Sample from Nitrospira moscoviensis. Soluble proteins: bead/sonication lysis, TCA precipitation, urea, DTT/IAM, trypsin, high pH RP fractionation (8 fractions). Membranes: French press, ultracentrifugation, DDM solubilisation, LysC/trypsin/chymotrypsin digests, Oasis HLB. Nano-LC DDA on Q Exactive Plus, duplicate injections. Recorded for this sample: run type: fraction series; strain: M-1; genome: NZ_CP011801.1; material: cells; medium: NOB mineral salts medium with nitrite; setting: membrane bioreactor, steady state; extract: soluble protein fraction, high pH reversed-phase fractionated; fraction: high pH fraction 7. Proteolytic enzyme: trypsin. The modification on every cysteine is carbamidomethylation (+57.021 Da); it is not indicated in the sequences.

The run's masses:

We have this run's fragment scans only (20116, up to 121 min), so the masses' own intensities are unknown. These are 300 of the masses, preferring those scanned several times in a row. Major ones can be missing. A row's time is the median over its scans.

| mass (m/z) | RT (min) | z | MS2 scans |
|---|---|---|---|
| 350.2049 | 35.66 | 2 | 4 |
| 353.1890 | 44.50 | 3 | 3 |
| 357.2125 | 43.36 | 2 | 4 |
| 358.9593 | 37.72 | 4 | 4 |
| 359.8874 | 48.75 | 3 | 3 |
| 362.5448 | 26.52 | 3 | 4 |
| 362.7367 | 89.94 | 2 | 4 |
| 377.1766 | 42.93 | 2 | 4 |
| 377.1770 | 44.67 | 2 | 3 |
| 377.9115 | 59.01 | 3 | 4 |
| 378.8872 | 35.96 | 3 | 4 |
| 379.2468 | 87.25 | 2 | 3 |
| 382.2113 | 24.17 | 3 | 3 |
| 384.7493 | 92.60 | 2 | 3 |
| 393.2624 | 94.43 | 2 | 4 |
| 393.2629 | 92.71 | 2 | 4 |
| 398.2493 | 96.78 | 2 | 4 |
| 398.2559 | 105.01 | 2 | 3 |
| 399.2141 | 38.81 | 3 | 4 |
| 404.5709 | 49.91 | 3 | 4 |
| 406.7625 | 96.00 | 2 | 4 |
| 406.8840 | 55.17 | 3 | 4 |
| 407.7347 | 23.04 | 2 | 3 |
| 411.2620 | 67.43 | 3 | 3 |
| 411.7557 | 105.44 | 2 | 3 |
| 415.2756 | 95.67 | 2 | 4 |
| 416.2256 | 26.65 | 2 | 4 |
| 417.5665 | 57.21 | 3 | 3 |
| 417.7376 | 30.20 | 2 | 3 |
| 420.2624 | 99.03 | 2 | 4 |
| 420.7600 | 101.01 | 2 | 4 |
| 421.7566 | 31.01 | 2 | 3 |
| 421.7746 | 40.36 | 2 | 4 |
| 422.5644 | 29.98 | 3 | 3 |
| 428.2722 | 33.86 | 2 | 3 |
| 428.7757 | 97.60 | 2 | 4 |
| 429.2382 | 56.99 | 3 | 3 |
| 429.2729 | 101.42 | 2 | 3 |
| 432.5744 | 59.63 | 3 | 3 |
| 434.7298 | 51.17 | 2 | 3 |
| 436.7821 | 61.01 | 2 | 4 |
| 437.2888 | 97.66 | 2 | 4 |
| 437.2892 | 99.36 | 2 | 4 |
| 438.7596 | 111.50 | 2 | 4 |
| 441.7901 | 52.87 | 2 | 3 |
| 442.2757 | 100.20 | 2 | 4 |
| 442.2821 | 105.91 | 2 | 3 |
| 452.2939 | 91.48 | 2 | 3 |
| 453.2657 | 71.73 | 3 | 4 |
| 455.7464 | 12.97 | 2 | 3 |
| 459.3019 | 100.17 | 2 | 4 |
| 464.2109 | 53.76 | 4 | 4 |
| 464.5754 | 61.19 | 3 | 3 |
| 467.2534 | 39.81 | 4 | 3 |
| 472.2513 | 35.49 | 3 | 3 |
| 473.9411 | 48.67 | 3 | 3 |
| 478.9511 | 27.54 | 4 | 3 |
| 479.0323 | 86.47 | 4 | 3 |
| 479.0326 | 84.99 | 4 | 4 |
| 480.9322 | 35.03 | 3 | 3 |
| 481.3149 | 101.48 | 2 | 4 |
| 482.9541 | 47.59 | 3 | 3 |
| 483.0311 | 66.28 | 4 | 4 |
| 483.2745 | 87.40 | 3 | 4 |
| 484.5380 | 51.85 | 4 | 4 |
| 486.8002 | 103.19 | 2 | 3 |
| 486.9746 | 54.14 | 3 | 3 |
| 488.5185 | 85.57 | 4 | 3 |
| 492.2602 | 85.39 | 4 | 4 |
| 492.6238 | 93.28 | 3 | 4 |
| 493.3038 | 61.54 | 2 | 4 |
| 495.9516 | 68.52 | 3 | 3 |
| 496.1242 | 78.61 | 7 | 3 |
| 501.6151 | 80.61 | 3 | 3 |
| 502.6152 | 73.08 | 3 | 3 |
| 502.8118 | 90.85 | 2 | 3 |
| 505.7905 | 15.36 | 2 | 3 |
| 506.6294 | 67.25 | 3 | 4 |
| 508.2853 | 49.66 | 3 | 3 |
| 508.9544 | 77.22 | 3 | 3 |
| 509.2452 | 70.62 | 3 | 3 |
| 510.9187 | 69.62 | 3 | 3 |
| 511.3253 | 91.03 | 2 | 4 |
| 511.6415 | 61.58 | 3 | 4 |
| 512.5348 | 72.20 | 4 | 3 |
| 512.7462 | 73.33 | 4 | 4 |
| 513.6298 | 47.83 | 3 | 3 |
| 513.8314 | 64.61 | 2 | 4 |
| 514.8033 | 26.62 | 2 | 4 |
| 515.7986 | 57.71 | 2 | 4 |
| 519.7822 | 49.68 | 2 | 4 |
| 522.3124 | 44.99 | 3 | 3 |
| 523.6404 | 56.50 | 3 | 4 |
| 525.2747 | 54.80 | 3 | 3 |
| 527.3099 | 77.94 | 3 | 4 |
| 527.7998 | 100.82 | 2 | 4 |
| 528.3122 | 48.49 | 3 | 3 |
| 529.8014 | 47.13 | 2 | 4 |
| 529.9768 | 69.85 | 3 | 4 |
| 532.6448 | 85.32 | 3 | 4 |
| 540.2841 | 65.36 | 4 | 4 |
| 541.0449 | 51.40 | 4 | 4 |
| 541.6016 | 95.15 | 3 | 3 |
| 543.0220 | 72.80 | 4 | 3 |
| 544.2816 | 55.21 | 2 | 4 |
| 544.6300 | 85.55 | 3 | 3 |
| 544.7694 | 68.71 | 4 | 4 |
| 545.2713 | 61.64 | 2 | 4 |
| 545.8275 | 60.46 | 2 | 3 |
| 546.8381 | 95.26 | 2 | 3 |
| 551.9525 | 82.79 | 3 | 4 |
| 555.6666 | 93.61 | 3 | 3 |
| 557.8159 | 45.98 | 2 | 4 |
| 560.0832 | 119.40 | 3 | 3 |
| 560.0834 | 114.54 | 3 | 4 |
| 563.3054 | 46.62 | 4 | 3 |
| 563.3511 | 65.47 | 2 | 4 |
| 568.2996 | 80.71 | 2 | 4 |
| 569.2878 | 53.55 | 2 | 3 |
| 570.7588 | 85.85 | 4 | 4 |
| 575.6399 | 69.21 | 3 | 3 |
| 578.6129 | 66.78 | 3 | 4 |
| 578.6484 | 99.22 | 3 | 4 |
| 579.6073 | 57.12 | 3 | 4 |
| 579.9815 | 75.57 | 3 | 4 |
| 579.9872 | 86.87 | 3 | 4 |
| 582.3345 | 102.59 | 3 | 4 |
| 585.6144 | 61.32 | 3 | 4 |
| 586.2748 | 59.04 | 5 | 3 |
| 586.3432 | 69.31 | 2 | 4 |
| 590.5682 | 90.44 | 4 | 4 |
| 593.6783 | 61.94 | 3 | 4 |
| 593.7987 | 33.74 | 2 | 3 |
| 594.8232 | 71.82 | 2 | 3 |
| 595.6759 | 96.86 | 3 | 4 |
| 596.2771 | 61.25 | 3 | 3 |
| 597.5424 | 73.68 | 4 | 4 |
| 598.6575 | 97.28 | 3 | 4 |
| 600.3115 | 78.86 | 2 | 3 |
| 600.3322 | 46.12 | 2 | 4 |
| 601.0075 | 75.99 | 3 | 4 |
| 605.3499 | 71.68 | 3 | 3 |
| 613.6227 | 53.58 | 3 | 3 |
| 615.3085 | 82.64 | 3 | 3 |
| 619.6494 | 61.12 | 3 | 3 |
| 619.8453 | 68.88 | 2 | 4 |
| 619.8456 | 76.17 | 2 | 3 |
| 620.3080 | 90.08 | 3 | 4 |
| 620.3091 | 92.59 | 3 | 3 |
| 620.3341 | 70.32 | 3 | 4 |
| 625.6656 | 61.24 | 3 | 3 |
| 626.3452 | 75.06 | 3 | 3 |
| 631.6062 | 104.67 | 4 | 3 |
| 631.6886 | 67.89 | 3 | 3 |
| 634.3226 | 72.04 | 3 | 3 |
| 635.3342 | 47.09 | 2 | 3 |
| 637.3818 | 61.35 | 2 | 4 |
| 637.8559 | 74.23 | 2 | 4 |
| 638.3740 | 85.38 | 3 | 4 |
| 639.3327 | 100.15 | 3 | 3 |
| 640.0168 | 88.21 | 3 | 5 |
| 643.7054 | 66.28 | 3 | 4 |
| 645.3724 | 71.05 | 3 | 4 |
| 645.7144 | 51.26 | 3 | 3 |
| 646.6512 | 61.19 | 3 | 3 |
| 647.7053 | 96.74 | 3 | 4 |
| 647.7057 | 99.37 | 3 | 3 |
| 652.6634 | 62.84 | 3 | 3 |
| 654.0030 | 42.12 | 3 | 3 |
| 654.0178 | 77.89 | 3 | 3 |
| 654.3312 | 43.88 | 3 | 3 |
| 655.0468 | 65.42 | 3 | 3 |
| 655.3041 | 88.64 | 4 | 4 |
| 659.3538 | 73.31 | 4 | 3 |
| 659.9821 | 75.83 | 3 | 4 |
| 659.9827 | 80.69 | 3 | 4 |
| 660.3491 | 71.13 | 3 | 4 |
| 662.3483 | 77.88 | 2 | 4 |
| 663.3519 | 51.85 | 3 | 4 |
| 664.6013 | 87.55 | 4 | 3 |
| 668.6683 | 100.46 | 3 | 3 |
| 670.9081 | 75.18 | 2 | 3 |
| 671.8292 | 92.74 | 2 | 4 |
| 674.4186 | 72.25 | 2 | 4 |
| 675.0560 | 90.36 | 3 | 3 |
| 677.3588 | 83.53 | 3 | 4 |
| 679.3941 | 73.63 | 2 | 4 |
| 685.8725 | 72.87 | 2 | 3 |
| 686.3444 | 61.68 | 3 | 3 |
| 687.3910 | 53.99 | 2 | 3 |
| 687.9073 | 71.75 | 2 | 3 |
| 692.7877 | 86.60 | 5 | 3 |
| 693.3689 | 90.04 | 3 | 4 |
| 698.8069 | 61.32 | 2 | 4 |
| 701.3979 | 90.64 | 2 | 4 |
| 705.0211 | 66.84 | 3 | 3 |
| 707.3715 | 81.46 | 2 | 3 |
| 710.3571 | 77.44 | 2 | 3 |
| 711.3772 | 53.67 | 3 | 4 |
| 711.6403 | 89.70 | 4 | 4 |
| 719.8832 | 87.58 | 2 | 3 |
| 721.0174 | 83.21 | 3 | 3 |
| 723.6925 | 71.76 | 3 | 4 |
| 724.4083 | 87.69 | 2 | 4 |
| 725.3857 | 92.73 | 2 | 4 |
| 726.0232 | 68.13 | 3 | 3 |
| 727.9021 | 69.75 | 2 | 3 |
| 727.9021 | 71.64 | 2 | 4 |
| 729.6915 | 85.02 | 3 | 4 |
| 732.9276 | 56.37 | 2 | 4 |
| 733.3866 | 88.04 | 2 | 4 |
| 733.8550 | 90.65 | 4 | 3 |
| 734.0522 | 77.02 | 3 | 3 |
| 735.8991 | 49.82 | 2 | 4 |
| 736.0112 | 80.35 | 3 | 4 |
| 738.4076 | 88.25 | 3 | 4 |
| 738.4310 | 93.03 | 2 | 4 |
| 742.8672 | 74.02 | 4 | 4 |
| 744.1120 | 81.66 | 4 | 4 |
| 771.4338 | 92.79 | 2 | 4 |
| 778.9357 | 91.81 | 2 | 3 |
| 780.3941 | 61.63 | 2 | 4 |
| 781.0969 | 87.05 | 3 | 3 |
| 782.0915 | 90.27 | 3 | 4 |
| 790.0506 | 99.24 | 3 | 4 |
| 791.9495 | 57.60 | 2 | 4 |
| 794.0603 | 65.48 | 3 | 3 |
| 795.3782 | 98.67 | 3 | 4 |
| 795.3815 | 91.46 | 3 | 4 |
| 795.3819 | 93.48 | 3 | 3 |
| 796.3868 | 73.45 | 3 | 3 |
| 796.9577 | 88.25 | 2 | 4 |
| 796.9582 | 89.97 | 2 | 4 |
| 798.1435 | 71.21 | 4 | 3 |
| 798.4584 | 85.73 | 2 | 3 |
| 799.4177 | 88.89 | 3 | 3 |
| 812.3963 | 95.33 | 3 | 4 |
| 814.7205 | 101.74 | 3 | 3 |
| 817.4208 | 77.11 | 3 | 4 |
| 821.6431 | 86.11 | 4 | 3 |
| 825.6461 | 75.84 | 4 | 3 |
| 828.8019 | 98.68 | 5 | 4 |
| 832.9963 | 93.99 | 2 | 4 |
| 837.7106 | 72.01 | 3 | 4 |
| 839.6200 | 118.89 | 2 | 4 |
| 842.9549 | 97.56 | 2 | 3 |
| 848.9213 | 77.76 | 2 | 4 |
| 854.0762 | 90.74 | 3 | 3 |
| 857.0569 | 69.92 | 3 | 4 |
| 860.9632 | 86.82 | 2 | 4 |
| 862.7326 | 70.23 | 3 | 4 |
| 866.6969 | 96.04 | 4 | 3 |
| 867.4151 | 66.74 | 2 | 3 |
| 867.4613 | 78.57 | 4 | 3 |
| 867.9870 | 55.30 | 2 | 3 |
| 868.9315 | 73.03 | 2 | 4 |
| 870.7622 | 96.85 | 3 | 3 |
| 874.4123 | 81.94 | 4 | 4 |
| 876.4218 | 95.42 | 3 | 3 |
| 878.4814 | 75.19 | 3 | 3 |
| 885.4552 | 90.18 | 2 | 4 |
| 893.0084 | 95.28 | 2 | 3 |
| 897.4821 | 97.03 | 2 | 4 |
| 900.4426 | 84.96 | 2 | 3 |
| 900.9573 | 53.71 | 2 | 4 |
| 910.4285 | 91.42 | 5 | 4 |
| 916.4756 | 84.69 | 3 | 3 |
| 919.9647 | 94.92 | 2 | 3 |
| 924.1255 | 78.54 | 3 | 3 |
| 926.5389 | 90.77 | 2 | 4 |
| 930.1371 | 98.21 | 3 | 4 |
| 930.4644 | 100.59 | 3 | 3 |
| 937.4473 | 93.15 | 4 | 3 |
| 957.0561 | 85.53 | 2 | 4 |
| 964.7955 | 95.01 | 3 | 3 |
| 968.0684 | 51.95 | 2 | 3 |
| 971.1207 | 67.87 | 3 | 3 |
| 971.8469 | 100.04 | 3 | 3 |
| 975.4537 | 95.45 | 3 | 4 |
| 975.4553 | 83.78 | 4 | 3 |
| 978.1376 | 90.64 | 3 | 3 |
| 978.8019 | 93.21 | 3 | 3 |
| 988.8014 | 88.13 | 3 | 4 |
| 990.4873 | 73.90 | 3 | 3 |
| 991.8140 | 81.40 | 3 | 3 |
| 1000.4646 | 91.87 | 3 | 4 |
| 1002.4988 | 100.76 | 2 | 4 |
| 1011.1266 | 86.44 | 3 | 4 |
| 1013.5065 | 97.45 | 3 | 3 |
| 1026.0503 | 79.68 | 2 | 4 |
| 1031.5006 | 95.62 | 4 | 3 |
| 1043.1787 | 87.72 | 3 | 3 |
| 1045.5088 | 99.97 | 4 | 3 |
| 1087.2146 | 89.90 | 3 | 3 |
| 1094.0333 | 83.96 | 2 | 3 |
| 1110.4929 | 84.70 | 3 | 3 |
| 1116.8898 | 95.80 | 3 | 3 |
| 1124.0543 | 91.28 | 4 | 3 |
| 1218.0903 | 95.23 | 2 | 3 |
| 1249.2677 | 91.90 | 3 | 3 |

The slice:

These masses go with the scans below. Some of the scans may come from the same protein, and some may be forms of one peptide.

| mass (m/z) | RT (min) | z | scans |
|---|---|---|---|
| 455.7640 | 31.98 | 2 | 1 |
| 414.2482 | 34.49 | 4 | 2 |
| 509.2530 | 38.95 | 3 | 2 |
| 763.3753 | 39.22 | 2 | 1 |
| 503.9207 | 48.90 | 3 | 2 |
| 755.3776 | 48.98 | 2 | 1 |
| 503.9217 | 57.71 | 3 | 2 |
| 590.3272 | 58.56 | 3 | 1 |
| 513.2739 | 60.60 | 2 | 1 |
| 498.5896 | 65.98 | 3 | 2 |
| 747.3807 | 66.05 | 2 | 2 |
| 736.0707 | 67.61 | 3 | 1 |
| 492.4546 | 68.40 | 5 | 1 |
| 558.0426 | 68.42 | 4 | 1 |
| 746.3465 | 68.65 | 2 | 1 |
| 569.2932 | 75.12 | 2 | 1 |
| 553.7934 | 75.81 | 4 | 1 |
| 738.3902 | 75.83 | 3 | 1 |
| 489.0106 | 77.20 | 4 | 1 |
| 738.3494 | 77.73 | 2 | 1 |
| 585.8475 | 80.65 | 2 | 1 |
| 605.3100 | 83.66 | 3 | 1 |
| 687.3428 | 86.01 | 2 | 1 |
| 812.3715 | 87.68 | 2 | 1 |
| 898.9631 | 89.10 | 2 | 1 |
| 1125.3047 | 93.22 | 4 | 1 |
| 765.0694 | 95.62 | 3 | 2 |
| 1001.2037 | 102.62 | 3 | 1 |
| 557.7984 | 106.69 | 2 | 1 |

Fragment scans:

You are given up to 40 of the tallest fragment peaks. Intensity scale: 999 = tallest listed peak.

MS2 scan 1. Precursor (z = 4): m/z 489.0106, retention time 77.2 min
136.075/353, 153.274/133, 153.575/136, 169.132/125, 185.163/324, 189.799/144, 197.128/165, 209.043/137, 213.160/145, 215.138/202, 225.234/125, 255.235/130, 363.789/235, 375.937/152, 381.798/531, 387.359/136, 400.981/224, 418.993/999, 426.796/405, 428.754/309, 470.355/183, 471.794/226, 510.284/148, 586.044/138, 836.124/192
Assignments: 428.754: y7++, 510.284: y8++ +Y, 213.160: b2 +VI, 185.163: a2, 136.075: imm Y
Hits:
- VIEIAFTCYPVTDLRR - 60%

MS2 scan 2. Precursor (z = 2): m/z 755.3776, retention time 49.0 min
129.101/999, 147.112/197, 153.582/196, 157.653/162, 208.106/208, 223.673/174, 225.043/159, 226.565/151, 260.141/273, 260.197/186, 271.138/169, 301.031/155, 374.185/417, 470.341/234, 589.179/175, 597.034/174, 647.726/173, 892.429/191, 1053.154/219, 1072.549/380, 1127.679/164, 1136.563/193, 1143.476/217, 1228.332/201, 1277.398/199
Assignments: 147.112: y1 +K, 260.197: y2 +L, 1136.563: y10, 260.141: b2 +MK, 374.185: b3 +N, 129.101: y1-H2O
Hits:
- MKNPFGNM(+15.99)SNILK - 90%

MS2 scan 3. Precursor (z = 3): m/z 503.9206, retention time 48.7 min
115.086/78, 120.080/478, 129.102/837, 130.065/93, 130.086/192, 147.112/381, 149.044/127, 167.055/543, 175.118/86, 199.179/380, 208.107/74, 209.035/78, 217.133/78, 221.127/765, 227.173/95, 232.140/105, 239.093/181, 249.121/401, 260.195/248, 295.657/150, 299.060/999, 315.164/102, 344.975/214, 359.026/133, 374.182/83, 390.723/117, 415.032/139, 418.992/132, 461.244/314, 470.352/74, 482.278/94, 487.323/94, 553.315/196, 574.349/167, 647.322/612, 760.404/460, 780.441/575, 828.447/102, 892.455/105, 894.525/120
The same neutral mass as scan 2, in a different charge state and at about the same time. Recurring here: that scan's b3, y1 and y2.
Assignments: 147.112: y1 +K, 260.195: y2 +L, 487.323: y4 +NI, 574.349: y5 +S, 892.455: y8 +GNM(+15.99), 374.182: b3 +MKN, 129.102: y1-H2O, 130.086: y1-NH3, 828.447: y8-CH4SO, 120.080: imm F
Hits:
- MKNPFGNM(+15.99)SNILK - 98%

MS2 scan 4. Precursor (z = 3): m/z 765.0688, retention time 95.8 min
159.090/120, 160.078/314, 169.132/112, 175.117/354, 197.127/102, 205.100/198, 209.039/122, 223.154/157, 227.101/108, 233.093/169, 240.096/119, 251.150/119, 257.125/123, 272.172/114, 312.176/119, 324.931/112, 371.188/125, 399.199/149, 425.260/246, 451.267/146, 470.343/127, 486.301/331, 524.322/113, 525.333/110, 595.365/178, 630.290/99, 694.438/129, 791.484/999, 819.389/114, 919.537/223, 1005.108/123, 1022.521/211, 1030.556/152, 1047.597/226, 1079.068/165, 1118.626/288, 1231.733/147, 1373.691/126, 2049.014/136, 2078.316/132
Assignments: 175.117: y1 +R, 312.176: y2 +H, 425.260: y3 +L, 524.322: y4 +V, 595.365: y5 +A, 694.438: y6 +V, 791.484: y7 +P, 919.537: y8 +Q, 1047.597: y9 +Q, 1118.626: y10 +A, 1231.733: y11 +L, 1030.556: y18++, 233.093: b2 +MT, 205.100: a2, 169.132: int PV-CO, 197.127: int PV, 223.154: int LH-CO, 251.150: int LH, 257.125: int QQ, 371.188: int LEQ
Hits:
- MTTDELEQLLAQQPVAVLHR selected as M+1 - 99%

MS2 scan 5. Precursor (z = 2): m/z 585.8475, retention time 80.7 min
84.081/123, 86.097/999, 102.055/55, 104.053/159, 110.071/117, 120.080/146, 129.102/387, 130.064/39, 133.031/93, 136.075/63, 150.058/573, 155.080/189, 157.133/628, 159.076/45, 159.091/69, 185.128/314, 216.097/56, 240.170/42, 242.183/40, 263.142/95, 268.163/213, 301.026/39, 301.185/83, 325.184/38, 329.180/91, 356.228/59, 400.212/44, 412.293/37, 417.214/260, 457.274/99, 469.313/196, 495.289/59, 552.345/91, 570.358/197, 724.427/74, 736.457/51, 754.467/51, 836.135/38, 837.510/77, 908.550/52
Assignments: 150.058: y1 +M, 263.142: y2 +L, 417.214: y4 +PG, 185.128: b2 +AL, 400.212: b5 +TGG, 754.467: b8 +LKI, 908.550: b10 +PG, 268.163: b3-H2O, 325.184: b4-H2O, 495.289: b6-H2O, 736.457: b8-H2O, 157.133: a2, 155.080: int PG, 159.076: int TG, 216.097: int TGG, 242.183: int LK, 329.180: int LTGG, 356.228: int GGLK, 84.081: imm K-NH3, 86.097: imm L/I, 104.053: imm M
Hits:
- ALTGGLKIPGLM - 90%

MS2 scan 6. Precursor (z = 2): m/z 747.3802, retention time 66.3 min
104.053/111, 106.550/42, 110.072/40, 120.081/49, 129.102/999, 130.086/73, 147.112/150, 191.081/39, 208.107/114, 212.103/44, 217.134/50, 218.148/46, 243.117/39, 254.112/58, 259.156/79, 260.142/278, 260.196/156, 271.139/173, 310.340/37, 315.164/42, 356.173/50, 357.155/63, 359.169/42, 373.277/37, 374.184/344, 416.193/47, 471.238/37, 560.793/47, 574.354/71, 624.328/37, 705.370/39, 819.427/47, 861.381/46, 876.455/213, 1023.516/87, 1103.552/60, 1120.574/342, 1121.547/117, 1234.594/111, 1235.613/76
Against scan 3, this peptide measures about 15.99 Da lighter. Shared peaks include that scan's b3, y1, y2 and y5. Shifted by that mass: scan 3's y8 to 876.455.
Assignments: 147.112: y1 +K, 260.196: y2 +L, 373.277: y3 +I, 574.354: y5 +SN, 819.427: y7 +NM, 876.455: y8 +G, 1023.516: y9 +F, 1120.574: y10 +P, 560.793: y10++, 260.142: b2 +MK, 374.184: b3 +N, 471.238: b4 +P, 129.102: y1-H2O, 130.086: y1-NH3, 1103.552: y10-NH3, 243.117: b2-NH3, 356.173: b3-H2O, 357.155: b3-NH3, 212.103: int NP, 315.164: int SNI, 359.169: int NPF, 416.193: int NPFG, 104.053: imm M, 120.081: imm F
Hits:
- MKNPFGNMSNILK - 99%

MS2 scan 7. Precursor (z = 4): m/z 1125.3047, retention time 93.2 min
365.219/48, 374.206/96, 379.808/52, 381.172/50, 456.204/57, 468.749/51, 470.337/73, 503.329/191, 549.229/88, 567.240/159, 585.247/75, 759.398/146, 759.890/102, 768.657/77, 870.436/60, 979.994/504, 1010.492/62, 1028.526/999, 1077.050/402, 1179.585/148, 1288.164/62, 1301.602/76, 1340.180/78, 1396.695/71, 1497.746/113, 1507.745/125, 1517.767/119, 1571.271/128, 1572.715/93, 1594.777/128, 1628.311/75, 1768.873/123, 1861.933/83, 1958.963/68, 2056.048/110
Assignments: none made
Hits: no peptide assigned

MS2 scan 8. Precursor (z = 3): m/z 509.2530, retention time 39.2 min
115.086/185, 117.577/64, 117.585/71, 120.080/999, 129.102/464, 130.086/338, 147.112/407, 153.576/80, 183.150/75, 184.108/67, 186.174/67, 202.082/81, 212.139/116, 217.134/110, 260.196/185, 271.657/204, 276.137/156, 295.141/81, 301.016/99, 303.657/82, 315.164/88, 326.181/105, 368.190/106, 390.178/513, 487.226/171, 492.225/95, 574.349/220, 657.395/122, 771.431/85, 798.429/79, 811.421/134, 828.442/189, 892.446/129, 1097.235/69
Against scan 2, the neutral mass is about 16.00 Da heavier. Recurring here: that scan's y1 and y2. Moved by the same mass: scan 2's b2 to 276.137, b3 to 390.178.
Assignments: 147.112: y1 +K, 260.196: y2 +L, 574.349: y5 +SNI, 892.446: y8 +GNM(+15.99), 276.137: b2 +M(+15.99)K, 390.178: b3 +N, 487.226: b4 +P, 129.102: y1-H2O, 130.086: y1-NH3, 771.431: y7-CH4SO, 212.139: b2-CH4SO, 326.181: b3-CH4SO, 202.082: int SN, 315.164: int SNI, 120.080: imm F
Hits:
- M(+15.99)KNPFGNM(+15.99)SNILK - 99%

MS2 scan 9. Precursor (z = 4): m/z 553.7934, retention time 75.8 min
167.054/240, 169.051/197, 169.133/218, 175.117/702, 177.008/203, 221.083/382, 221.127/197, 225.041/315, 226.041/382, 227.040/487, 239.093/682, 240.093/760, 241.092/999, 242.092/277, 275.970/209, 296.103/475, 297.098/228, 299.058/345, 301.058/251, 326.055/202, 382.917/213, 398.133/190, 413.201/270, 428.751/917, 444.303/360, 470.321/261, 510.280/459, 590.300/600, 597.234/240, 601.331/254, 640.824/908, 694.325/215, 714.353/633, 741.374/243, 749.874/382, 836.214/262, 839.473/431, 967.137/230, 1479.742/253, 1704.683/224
Assignments: 175.117: y1 +R, 444.303: y3 +LR, 428.751: y7++, 510.280: y8++ +Y, 590.300: y9++ +C, 640.824: y10++ +T, 714.353: y11++ +F, 749.874: y12++ +A, 601.331: b5, 839.473: y7-NH3, 741.374: y12-NH3++, 413.201: int PVTD
Hits:
- MKVIEIAFTCYPVTDLRR - 99%

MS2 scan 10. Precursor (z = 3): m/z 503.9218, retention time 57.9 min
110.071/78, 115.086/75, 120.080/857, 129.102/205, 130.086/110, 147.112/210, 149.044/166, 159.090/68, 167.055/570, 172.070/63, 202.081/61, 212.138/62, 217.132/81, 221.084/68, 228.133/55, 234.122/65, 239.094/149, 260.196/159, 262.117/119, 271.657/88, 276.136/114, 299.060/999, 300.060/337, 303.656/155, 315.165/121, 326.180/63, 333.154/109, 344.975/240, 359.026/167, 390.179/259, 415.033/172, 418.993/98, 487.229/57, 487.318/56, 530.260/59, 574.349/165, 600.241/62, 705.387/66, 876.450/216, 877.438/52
The same precursor as scan 3, but 9 min later. A modification may sit on another residue here, which would move the fragments between the two sites. Shared peaks include that scan's y1, y2, y4 and y5.
Assignments: 147.112: y1 +K, 260.196: y2 +L, 487.318: y4 +NI, 574.349: y5 +S, 705.387: y6 +M, 876.450: y8 +GN, 276.136: b2 +M(+15.99)K, 390.179: b3 +N, 487.229: b4 +P, 129.102: y1-H2O, 130.086: y1-NH3, 212.138: b2-CH4SO, 326.180: b3-CH4SO, 315.165: int SNI, 120.080: imm F
Hits:
- M(+15.99)KNPFGNMSNILK - 99%

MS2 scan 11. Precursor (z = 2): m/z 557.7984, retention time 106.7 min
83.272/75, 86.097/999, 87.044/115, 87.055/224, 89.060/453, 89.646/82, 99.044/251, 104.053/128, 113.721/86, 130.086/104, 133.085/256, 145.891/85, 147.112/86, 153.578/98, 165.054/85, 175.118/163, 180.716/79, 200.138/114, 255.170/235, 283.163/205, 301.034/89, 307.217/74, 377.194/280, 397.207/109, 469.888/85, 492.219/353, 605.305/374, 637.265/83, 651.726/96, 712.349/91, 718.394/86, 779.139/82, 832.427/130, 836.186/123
Assignments: 175.118: y1 +R, 718.394: y6, 397.207: b4, 86.097: imm L/I, 104.053: imm M
Hits:
- (-17.03)-QALTVAEIMR - 60%

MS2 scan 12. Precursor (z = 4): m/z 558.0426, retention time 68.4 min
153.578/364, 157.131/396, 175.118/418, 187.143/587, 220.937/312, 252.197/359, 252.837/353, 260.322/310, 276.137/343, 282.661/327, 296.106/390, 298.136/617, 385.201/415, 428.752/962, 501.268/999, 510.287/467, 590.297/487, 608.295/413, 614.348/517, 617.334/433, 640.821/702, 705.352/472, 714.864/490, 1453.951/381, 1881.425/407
Assignments: 175.118: y1 +R, 428.752: y7++, 510.287: y8++ +Y, 590.297: y9++ +C, 640.821: y10++ +T, 276.137: b2 +M(+15.99)K, 617.334: b5 +VIE, 705.352: y11-H2O++
Hits:
- M(+15.99)KVIEIAFTCYPVTDLRR selected as M+1 - 90%

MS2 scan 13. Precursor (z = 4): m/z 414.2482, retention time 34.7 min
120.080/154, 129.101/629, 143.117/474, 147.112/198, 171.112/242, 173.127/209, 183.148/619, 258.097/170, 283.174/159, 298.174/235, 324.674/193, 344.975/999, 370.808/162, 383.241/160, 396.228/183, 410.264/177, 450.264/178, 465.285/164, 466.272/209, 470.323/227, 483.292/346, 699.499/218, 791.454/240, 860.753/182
Assignments: 147.112: y1 +K, 383.241: y3 +HV, 791.454: y7, 396.228: y7++, 283.174: b3 +GKP, 483.292: b5 +IS, 129.101: y1-H2O, 465.285: b5-H2O, 466.272: b5-NH3, 298.174: int PIS
Hits:
- GKPISPIAVSLAHHVK - 90%

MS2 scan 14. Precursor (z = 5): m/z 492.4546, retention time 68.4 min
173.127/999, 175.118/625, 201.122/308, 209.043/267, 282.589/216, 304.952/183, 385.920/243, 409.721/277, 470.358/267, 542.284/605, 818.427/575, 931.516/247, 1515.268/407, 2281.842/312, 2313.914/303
Assignments: 175.118: y1 +R, 542.284: y4 +HMV, 818.427: y6 +YI, 409.721: y6++, 931.516: y7 +I, 201.122: b2 +SL, 173.127: a2
Hits:
- SLSAALDTHGKDFSPIYIHMVR - 60%

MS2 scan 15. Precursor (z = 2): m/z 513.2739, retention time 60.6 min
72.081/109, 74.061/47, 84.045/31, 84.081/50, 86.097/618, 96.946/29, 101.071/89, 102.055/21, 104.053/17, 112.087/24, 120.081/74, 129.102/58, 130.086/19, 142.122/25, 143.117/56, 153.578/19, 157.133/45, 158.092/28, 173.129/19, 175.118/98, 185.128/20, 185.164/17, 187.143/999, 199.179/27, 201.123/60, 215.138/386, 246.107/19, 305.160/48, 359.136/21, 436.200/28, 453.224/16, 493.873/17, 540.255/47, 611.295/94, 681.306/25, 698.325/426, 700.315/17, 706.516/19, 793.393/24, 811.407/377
Assignments: 175.118: y1 +R, 453.224: y3 +MF, 540.255: y4 +S, 611.295: y5 +A, 698.325: y6 +S, 811.407: y7 +I, 215.138: b2 +TL, 158.092: y1-NH3, 305.160: y2-NH3, 436.200: y3-NH3, 681.306: y6-NH3, 793.393: y7-H2O, 74.061: a1, 187.143: a2, 173.129: int IS-CO, 201.123: int IS, 246.107: int SAS, 86.097: imm L/I, 104.053: imm M, 112.087: imm R-NH3, 120.081: imm F
Hits:
- TLISASMFR - 99%

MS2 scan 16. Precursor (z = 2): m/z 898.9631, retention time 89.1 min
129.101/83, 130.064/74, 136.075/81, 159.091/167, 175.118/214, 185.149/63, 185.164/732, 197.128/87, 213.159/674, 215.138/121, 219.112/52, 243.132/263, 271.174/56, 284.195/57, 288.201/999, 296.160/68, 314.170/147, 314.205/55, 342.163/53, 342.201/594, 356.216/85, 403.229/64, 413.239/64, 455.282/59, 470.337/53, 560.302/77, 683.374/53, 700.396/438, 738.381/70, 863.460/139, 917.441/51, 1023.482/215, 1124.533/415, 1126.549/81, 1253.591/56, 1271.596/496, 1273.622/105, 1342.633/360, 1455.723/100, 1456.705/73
Assignments: 175.118: y1 +R, 288.201: y2 +L, 403.229: y3 +D, 700.396: y6 +PVT, 863.460: y7 +Y, 1023.482: y8 +C, 1124.533: y9 +T, 1271.596: y10 +F, 1342.633: y11 +A, 1455.723: y12 +I, 213.159: b2 +VI, 342.201: b3 +E, 455.282: b4 +I, 271.174: y2-NH3, 683.374: y6-NH3, 1253.591: y10-H2O, 185.164: a2, 314.205: a3, 197.128: int PV, 215.138: int IE-CO, 219.112: int AF, 243.132: int IE, 296.160: int EIA-H2O, 314.170: int EIA, 356.216: int IEI, 136.075: imm Y
Hits:
- VIEIAFTCYPVTDLR - 99%

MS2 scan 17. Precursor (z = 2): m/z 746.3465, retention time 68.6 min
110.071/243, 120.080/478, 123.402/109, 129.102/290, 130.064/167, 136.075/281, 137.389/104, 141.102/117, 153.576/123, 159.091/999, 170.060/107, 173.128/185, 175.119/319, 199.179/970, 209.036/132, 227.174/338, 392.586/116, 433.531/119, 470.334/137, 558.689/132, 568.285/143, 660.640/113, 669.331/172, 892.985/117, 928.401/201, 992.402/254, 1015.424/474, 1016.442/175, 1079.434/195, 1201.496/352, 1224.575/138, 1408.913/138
Assignments: 175.119: y1 +R, 992.402: y8, 1079.434: y9 +S, 227.174: b2 +II, 568.285: y4-CH4SO, 669.331: y5-CH4SO, 199.179: a2, 120.080: imm F, 136.075: imm Y, 159.091: imm W
Hits:
- IIWSGSDTYFM(+15.99)R - 90%

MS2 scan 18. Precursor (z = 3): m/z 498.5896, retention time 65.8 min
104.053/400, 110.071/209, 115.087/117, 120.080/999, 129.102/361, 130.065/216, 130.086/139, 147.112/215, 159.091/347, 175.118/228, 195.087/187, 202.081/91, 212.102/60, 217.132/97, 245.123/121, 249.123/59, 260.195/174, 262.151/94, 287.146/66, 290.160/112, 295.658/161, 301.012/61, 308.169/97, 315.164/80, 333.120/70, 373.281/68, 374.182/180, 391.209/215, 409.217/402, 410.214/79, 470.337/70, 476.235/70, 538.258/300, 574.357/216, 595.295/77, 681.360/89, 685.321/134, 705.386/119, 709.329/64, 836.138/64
Same neutral mass as scan 6, at another charge and at about the same time. Shared peaks include that scan's b3, y1, y2, y3 and y5.
Assignments: 147.112: y1 +K, 260.195: y2 +L, 373.281: y3 +I, 574.357: y5 +SN, 705.386: y6 +M, 410.214: y7++ +N, 374.182: b3 +MKN, 129.102: y1-H2O, 130.086: y1-NH3, 315.164: int SNI, 333.120: int NMS, 104.053: imm M, 120.080: imm F
Hits:
- MKNPFGNMSNILK - 99%
Likely also present: HGITWNTFEFSR, 3+, precursor 498.91. Ions: 175.118: y1, 195.087: b2, 262.151: y2, 308.169: b3, 409.217: b4, 538.258: y4, 595.295: b5

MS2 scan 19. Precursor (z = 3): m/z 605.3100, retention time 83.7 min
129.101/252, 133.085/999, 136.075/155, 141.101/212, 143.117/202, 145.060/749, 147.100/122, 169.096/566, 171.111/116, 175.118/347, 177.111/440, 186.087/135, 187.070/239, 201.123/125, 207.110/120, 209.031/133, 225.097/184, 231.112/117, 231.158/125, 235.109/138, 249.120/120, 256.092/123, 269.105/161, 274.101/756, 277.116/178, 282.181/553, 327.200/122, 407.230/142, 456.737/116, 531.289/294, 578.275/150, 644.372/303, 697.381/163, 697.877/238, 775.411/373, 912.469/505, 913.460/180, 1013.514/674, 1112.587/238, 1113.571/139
Assignments: 175.118: y1 +R, 531.289: y5, 644.372: y6 +I, 775.411: y7 +M, 912.469: y8 +H, 456.737: y8++, 1013.514: y9 +T, 1112.587: y10 +V, 697.381: y13++ +PAL, 145.060: b2 +SG, 274.101: b3 +E, 256.092: b3-H2O, 141.101: int PA-CO, 143.117: int AV-CO, 169.096: int PA, 171.111: int AV, 187.070: int GE, 201.123: int VT, 249.120: int EF-CO, 269.105: int HM, 277.116: int EF, 282.181: int PAL, 697.877: y13++ isotope
Hits:
- SGEFPALVTHMIAVGER - 99%

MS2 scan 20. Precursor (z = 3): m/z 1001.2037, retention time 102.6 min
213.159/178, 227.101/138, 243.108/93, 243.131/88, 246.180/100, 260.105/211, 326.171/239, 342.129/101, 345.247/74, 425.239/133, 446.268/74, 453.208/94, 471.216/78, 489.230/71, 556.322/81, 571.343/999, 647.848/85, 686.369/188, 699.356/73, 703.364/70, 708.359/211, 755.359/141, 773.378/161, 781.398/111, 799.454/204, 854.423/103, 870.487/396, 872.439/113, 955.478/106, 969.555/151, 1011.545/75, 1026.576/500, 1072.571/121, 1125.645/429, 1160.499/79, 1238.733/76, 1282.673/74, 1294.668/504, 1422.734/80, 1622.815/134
Assignments: 246.180: y2 +VK, 345.247: y3 +V, 571.343: y5 +PE, 686.369: y6 +D, 799.454: y7 +I, 870.487: y8 +A, 969.555: y9 +V, 1026.576: y10 +G, 1125.645: y11 +V, 1238.733: y12 +I, 489.230: b6, 773.378: b10, 872.439: b11 +V, 1072.571: b13 +TV, 1282.673: y27-H2O++, 471.216: b6-H2O, 755.359: b10-H2O, 854.423: b11-H2O, 955.478: b12-H2O, 213.159: int IV, 227.101: int PE, 243.108: int ANG, 326.171: int IDP, 342.129: int DPE, 425.239: int PEVV
Hits:
- TASGTAGGGIVTVTANGAM(+15.99)QIVGVAIDPEVVK selected as M+2 - 85%
- TASGTAGGGIVTVTAN(+0.98)GAM(+15.99)QIVGVAIDPEVVK selected as M+1 - 5%
A deamidated peptide is hard to tell from a heavier isotope of the unmodified one.

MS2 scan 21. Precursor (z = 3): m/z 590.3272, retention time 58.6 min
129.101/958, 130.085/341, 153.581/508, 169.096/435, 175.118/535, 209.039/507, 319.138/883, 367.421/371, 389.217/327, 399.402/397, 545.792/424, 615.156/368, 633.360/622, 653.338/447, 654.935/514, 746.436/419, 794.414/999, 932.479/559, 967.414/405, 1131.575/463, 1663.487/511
Assignments: 175.118: y1 +R, 794.414: y7, 1131.575: y10 +SIH
Hits:
- KPALDISIHSSFLANR - 60%

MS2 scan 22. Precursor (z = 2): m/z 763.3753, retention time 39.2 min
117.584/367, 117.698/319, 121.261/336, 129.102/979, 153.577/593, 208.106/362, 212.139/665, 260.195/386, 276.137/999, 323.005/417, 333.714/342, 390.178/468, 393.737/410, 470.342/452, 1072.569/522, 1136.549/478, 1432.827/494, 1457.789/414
The same neutral mass as scan 8, in a different charge state and at about the same time. Shared peaks include that scan's b2, b3 and y2.
Assignments: 260.195: y2 +LK, 276.137: b2 +M(+15.99)K, 390.178: b3 +N, 129.102: y1-H2O, 212.139: b2-CH4SO
Hits:
- M(+15.99)KNPFGNM(+15.99)SNILK - 90%

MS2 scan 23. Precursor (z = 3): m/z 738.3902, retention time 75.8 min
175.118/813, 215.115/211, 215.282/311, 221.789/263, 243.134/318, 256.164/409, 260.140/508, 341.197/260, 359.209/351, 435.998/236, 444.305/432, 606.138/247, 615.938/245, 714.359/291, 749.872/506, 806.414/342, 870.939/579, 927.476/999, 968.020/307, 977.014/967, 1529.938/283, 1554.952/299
Assignments: 175.118: y1 +R, 444.305: y3 +LR, 714.359: y11++, 749.872: y12++ +A, 806.414: y13++ +I, 870.939: y14++ +E, 927.476: y15++ +I, 977.014: y16++ +V, 260.140: b2 +MK, 359.209: b3 +V, 341.197: b3-H2O, 243.134: int IE
Hits:
- MKVIEIAFTCYPVTDLRR selected as M+1 - 90%

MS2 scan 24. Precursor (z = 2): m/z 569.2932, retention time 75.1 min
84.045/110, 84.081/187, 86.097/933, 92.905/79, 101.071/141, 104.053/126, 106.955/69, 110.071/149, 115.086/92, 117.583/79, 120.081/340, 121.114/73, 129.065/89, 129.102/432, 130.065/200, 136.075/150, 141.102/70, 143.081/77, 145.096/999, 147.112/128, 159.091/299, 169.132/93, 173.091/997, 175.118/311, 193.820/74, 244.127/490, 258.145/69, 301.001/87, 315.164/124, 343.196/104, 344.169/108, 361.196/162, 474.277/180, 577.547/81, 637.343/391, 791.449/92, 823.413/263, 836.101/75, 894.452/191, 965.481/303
Assignments: 175.118: y1 +R, 361.196: y2 +W, 474.277: y3 +L, 637.343: y4 +Y, 823.413: y5 +W, 894.452: y6 +A, 965.481: y7 +A, 173.091: b2 +TA, 244.127: b3 +A, 315.164: b4 +A, 344.169: y2-NH3, 145.096: a2, 115.086: int AA-CO, 143.081: int AA, 86.097: imm L/I, 136.075: imm Y, 159.091: imm W
Hits:
- TAAAWYLWR - 99%

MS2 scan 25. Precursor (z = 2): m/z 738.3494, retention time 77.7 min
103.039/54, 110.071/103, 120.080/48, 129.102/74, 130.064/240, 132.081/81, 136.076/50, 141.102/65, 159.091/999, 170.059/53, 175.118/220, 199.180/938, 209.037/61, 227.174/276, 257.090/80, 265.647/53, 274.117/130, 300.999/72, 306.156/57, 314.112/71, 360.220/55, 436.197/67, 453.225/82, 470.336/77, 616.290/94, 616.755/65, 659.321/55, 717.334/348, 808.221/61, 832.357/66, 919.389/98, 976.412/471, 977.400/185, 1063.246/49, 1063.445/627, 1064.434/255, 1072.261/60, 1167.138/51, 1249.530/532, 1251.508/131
Compared with scan 17, the neutral mass is about 15.99 Da lighter. Recurring here: that scan's b2 and y1. Moved by the same mass: scan 17's y8 to 976.412, y9 to 1063.445.
Assignments: 175.118: y1 +R, 306.156: y2 +M, 453.225: y3 +F, 616.290: y4 +Y, 717.334: y5 +T, 832.357: y6 +D, 919.389: y7 +S, 976.412: y8 +G, 1063.445: y9 +S, 1249.530: y10 +W, 227.174: b2 +II, 436.197: y3-NH3, 616.755: y10-NH3++, 199.180: a2, 274.117: int WS, 120.080: imm F, 136.076: imm Y, 159.091: imm W
Hits:
- IIWSGSDTYFMR - 99%

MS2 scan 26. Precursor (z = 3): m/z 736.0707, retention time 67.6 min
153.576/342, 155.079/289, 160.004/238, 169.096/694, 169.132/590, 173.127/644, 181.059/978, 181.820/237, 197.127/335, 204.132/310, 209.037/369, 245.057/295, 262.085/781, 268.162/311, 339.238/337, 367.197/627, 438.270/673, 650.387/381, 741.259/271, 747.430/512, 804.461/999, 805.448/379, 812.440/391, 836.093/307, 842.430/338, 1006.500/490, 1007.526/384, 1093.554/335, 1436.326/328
Assignments: 204.132: y2 +GK, 367.197: y3 +Y, 650.387: y6 +ALV, 747.430: y7 +P, 804.461: y8 +G, 169.096: b2 +AP, 268.162: b3 +V, 438.270: b5 +VA, 1006.500: b11
Hits:
- APVVAMHTAAGPVTVGPALVYGK - 90%

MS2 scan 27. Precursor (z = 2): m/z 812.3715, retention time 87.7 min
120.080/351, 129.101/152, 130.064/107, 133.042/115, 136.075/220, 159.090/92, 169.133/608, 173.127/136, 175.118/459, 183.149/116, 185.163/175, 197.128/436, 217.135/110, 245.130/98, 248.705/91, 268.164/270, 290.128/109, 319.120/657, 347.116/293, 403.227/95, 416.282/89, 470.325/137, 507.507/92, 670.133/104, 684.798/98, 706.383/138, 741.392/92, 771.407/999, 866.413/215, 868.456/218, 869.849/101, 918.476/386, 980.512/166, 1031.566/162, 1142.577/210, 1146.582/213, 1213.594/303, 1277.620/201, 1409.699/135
Assignments: 175.118: y1 +R, 771.407: y8, 918.476: y9 +F, 1031.566: y10 +L, 1146.582: y11 +D, 1277.620: y12 +M, 347.116: b2 +CW, 133.042: a1, 319.120: a2, 245.130: int FP, 120.080: imm F, 159.090: imm W
Hits:
- CWMDLFPASNAGVR - 90%

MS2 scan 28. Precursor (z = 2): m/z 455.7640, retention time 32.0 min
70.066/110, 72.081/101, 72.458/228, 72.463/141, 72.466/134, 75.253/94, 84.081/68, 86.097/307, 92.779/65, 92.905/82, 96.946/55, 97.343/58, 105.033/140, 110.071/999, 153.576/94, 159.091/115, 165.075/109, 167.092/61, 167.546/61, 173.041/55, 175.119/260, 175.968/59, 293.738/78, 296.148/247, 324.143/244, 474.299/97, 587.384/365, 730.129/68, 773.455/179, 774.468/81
Assignments: 175.119: y1 +R, 474.299: y4 +TVV, 587.384: y5 +I, 773.455: y6 +W, 324.143: b2 +HW, 296.148: a2, 72.081: imm V, 86.097: imm L/I, 110.071: imm H, 159.091: imm W
Hits:
- HWITVVR - 99%

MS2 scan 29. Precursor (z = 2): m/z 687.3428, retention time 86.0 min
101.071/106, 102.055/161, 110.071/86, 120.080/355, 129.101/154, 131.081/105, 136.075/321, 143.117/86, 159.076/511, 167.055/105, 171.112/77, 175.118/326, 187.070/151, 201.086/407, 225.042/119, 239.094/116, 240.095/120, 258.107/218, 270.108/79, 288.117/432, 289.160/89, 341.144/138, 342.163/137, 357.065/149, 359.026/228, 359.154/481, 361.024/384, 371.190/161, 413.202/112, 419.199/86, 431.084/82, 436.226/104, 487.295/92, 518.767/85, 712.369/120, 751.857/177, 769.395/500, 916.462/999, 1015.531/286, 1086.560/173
Assignments: 175.118: y1 +R, 289.160: y2 +N, 436.226: y3 +F, 712.369: y5 +YL, 769.395: y6 +G, 916.462: y7 +F, 1015.531: y8 +V, 1086.560: y9 +A, 159.076: b2 +TG, 288.117: b3 +E, 359.154: b4 +A, 419.199: y3-NH3, 270.108: b3-H2O, 341.144: b4-H2O, 131.081: a2, 143.117: int AV-CO, 171.112: int AV, 187.070: int GE, 201.086: int EA, 240.095: int GEA-H2O, 258.107: int GEA, 102.055: imm E, 120.080: imm F, 136.075: imm Y
Hits:
- TGEAVFGYLFNR - 99%

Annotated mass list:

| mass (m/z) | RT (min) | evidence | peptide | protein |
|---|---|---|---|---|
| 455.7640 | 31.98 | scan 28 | HWITVVR | histidine kinase (A0A0K2GGD8) |
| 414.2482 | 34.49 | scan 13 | GKPISPIAVSLAHHVK | crtB |
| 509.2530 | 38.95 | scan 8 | M(+15.99)KNPFGNM(+15.99)SNILK | ybaB |
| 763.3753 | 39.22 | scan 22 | M(+15.99)KNPFGNM(+15.99)SNILK | ybaB |
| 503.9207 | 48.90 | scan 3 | MKNPFGNM(+15.99)SNILK | ybaB |
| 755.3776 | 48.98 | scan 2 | MKNPFGNM(+15.99)SNILK | ybaB |
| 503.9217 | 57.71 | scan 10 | M(+15.99)KNPFGNMSNILK | ybaB |
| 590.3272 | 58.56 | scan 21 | KPALDISIHSSFLANR (uncertain) | Methyltransferase FkbM domain-containing protein (A0A0K2GG09), if the peptide is right |
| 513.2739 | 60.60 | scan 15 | TLISASMFR | moeB |
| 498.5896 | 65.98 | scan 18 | MKNPFGNMSNILK | ybaB |
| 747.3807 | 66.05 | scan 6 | MKNPFGNMSNILK | ybaB |
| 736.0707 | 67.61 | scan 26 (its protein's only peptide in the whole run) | APVVAMHTAAGPVTVGPALVYGK | HEXXH motif domain-containing protein (A0A0K2GHG4) (rests on one peptide) |
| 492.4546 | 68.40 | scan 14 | SLSAALDTHGKDFSPIYIHMVR (uncertain) | gspF, if the peptide is right |
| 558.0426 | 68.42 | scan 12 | M(+15.99)KVIEIAFTCYPVTDLRR selected as M+1 | Putative Lactoylglutathione lyase (A0A0K2G7P0) |
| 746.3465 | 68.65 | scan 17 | IIWSGSDTYFM(+15.99)R | Methyltransferase FkbM domain-containing protein (A0A0K2GG09) |
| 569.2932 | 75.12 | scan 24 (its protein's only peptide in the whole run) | TAAAWYLWR | mag (rests on one peptide) |
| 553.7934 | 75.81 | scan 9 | MKVIEIAFTCYPVTDLRR | Putative Lactoylglutathione lyase (A0A0K2G7P0) |
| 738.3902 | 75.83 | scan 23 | MKVIEIAFTCYPVTDLRR selected as M+1 | Putative Lactoylglutathione lyase (A0A0K2G7P0) |
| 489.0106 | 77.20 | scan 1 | VIEIAFTCYPVTDLRR (uncertain) | Putative Lactoylglutathione lyase (A0A0K2G7P0), if the peptide is right |
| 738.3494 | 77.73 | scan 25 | IIWSGSDTYFMR | Methyltransferase FkbM domain-containing protein (A0A0K2GG09) |
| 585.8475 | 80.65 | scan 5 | ALTGGLKIPGLM | ybaB |
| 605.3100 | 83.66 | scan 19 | SGEFPALVTHMIAVGER | gspF |
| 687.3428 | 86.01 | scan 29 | TGEAVFGYLFNR | Uncharacterized protein (A0A0K2G8A3) |
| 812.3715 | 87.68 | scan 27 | CWMDLFPASNAGVR | Uncharacterized protein (A0A0K2G8A3) |
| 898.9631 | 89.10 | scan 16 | VIEIAFTCYPVTDLR | Putative Lactoylglutathione lyase (A0A0K2G7P0) |
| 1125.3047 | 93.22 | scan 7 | unknown | - |
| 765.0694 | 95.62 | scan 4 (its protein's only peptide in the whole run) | MTTDELEQLLAQQPVAVLHR selected as M+1 | Putative Helicase (N-terminal) (A0A0K2GCZ4) (rests on one peptide) |
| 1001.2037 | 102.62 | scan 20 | TASGTAGGGIVTVTANGAM(+15.99)QIVGVAIDPEVVK selected as M+2 | ybaB |
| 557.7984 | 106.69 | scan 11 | (-17.03)-QALTVAEIMR (uncertain) | crtB, if the peptide is right |

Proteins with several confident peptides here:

- Scans 2, 3, 5, 6, 8, 10, 18, 20 and 22: 3 peptides of Nucleoid-associated protein NITMOv2_0205 (ybaB, A0A0K2G6T8). These scans cover residues 1-13, 33-64 and 96-107 of its 107 residues.
- Scans 9, 12, 16 and 23: 2 peptides of Putative Lactoylglutathione lyase (NITMOv2_0453, A0A0K2G7P0). These scans cover residues 1-18 of its 122 residues. Scan 1 may belong here too.
- Scans 27 and 29: 2 peptides of Uncharacterized protein (NITMOv2_0729, A0A0K2G8A3). These scans cover residues 49-60 and 67-80 of its 131 residues.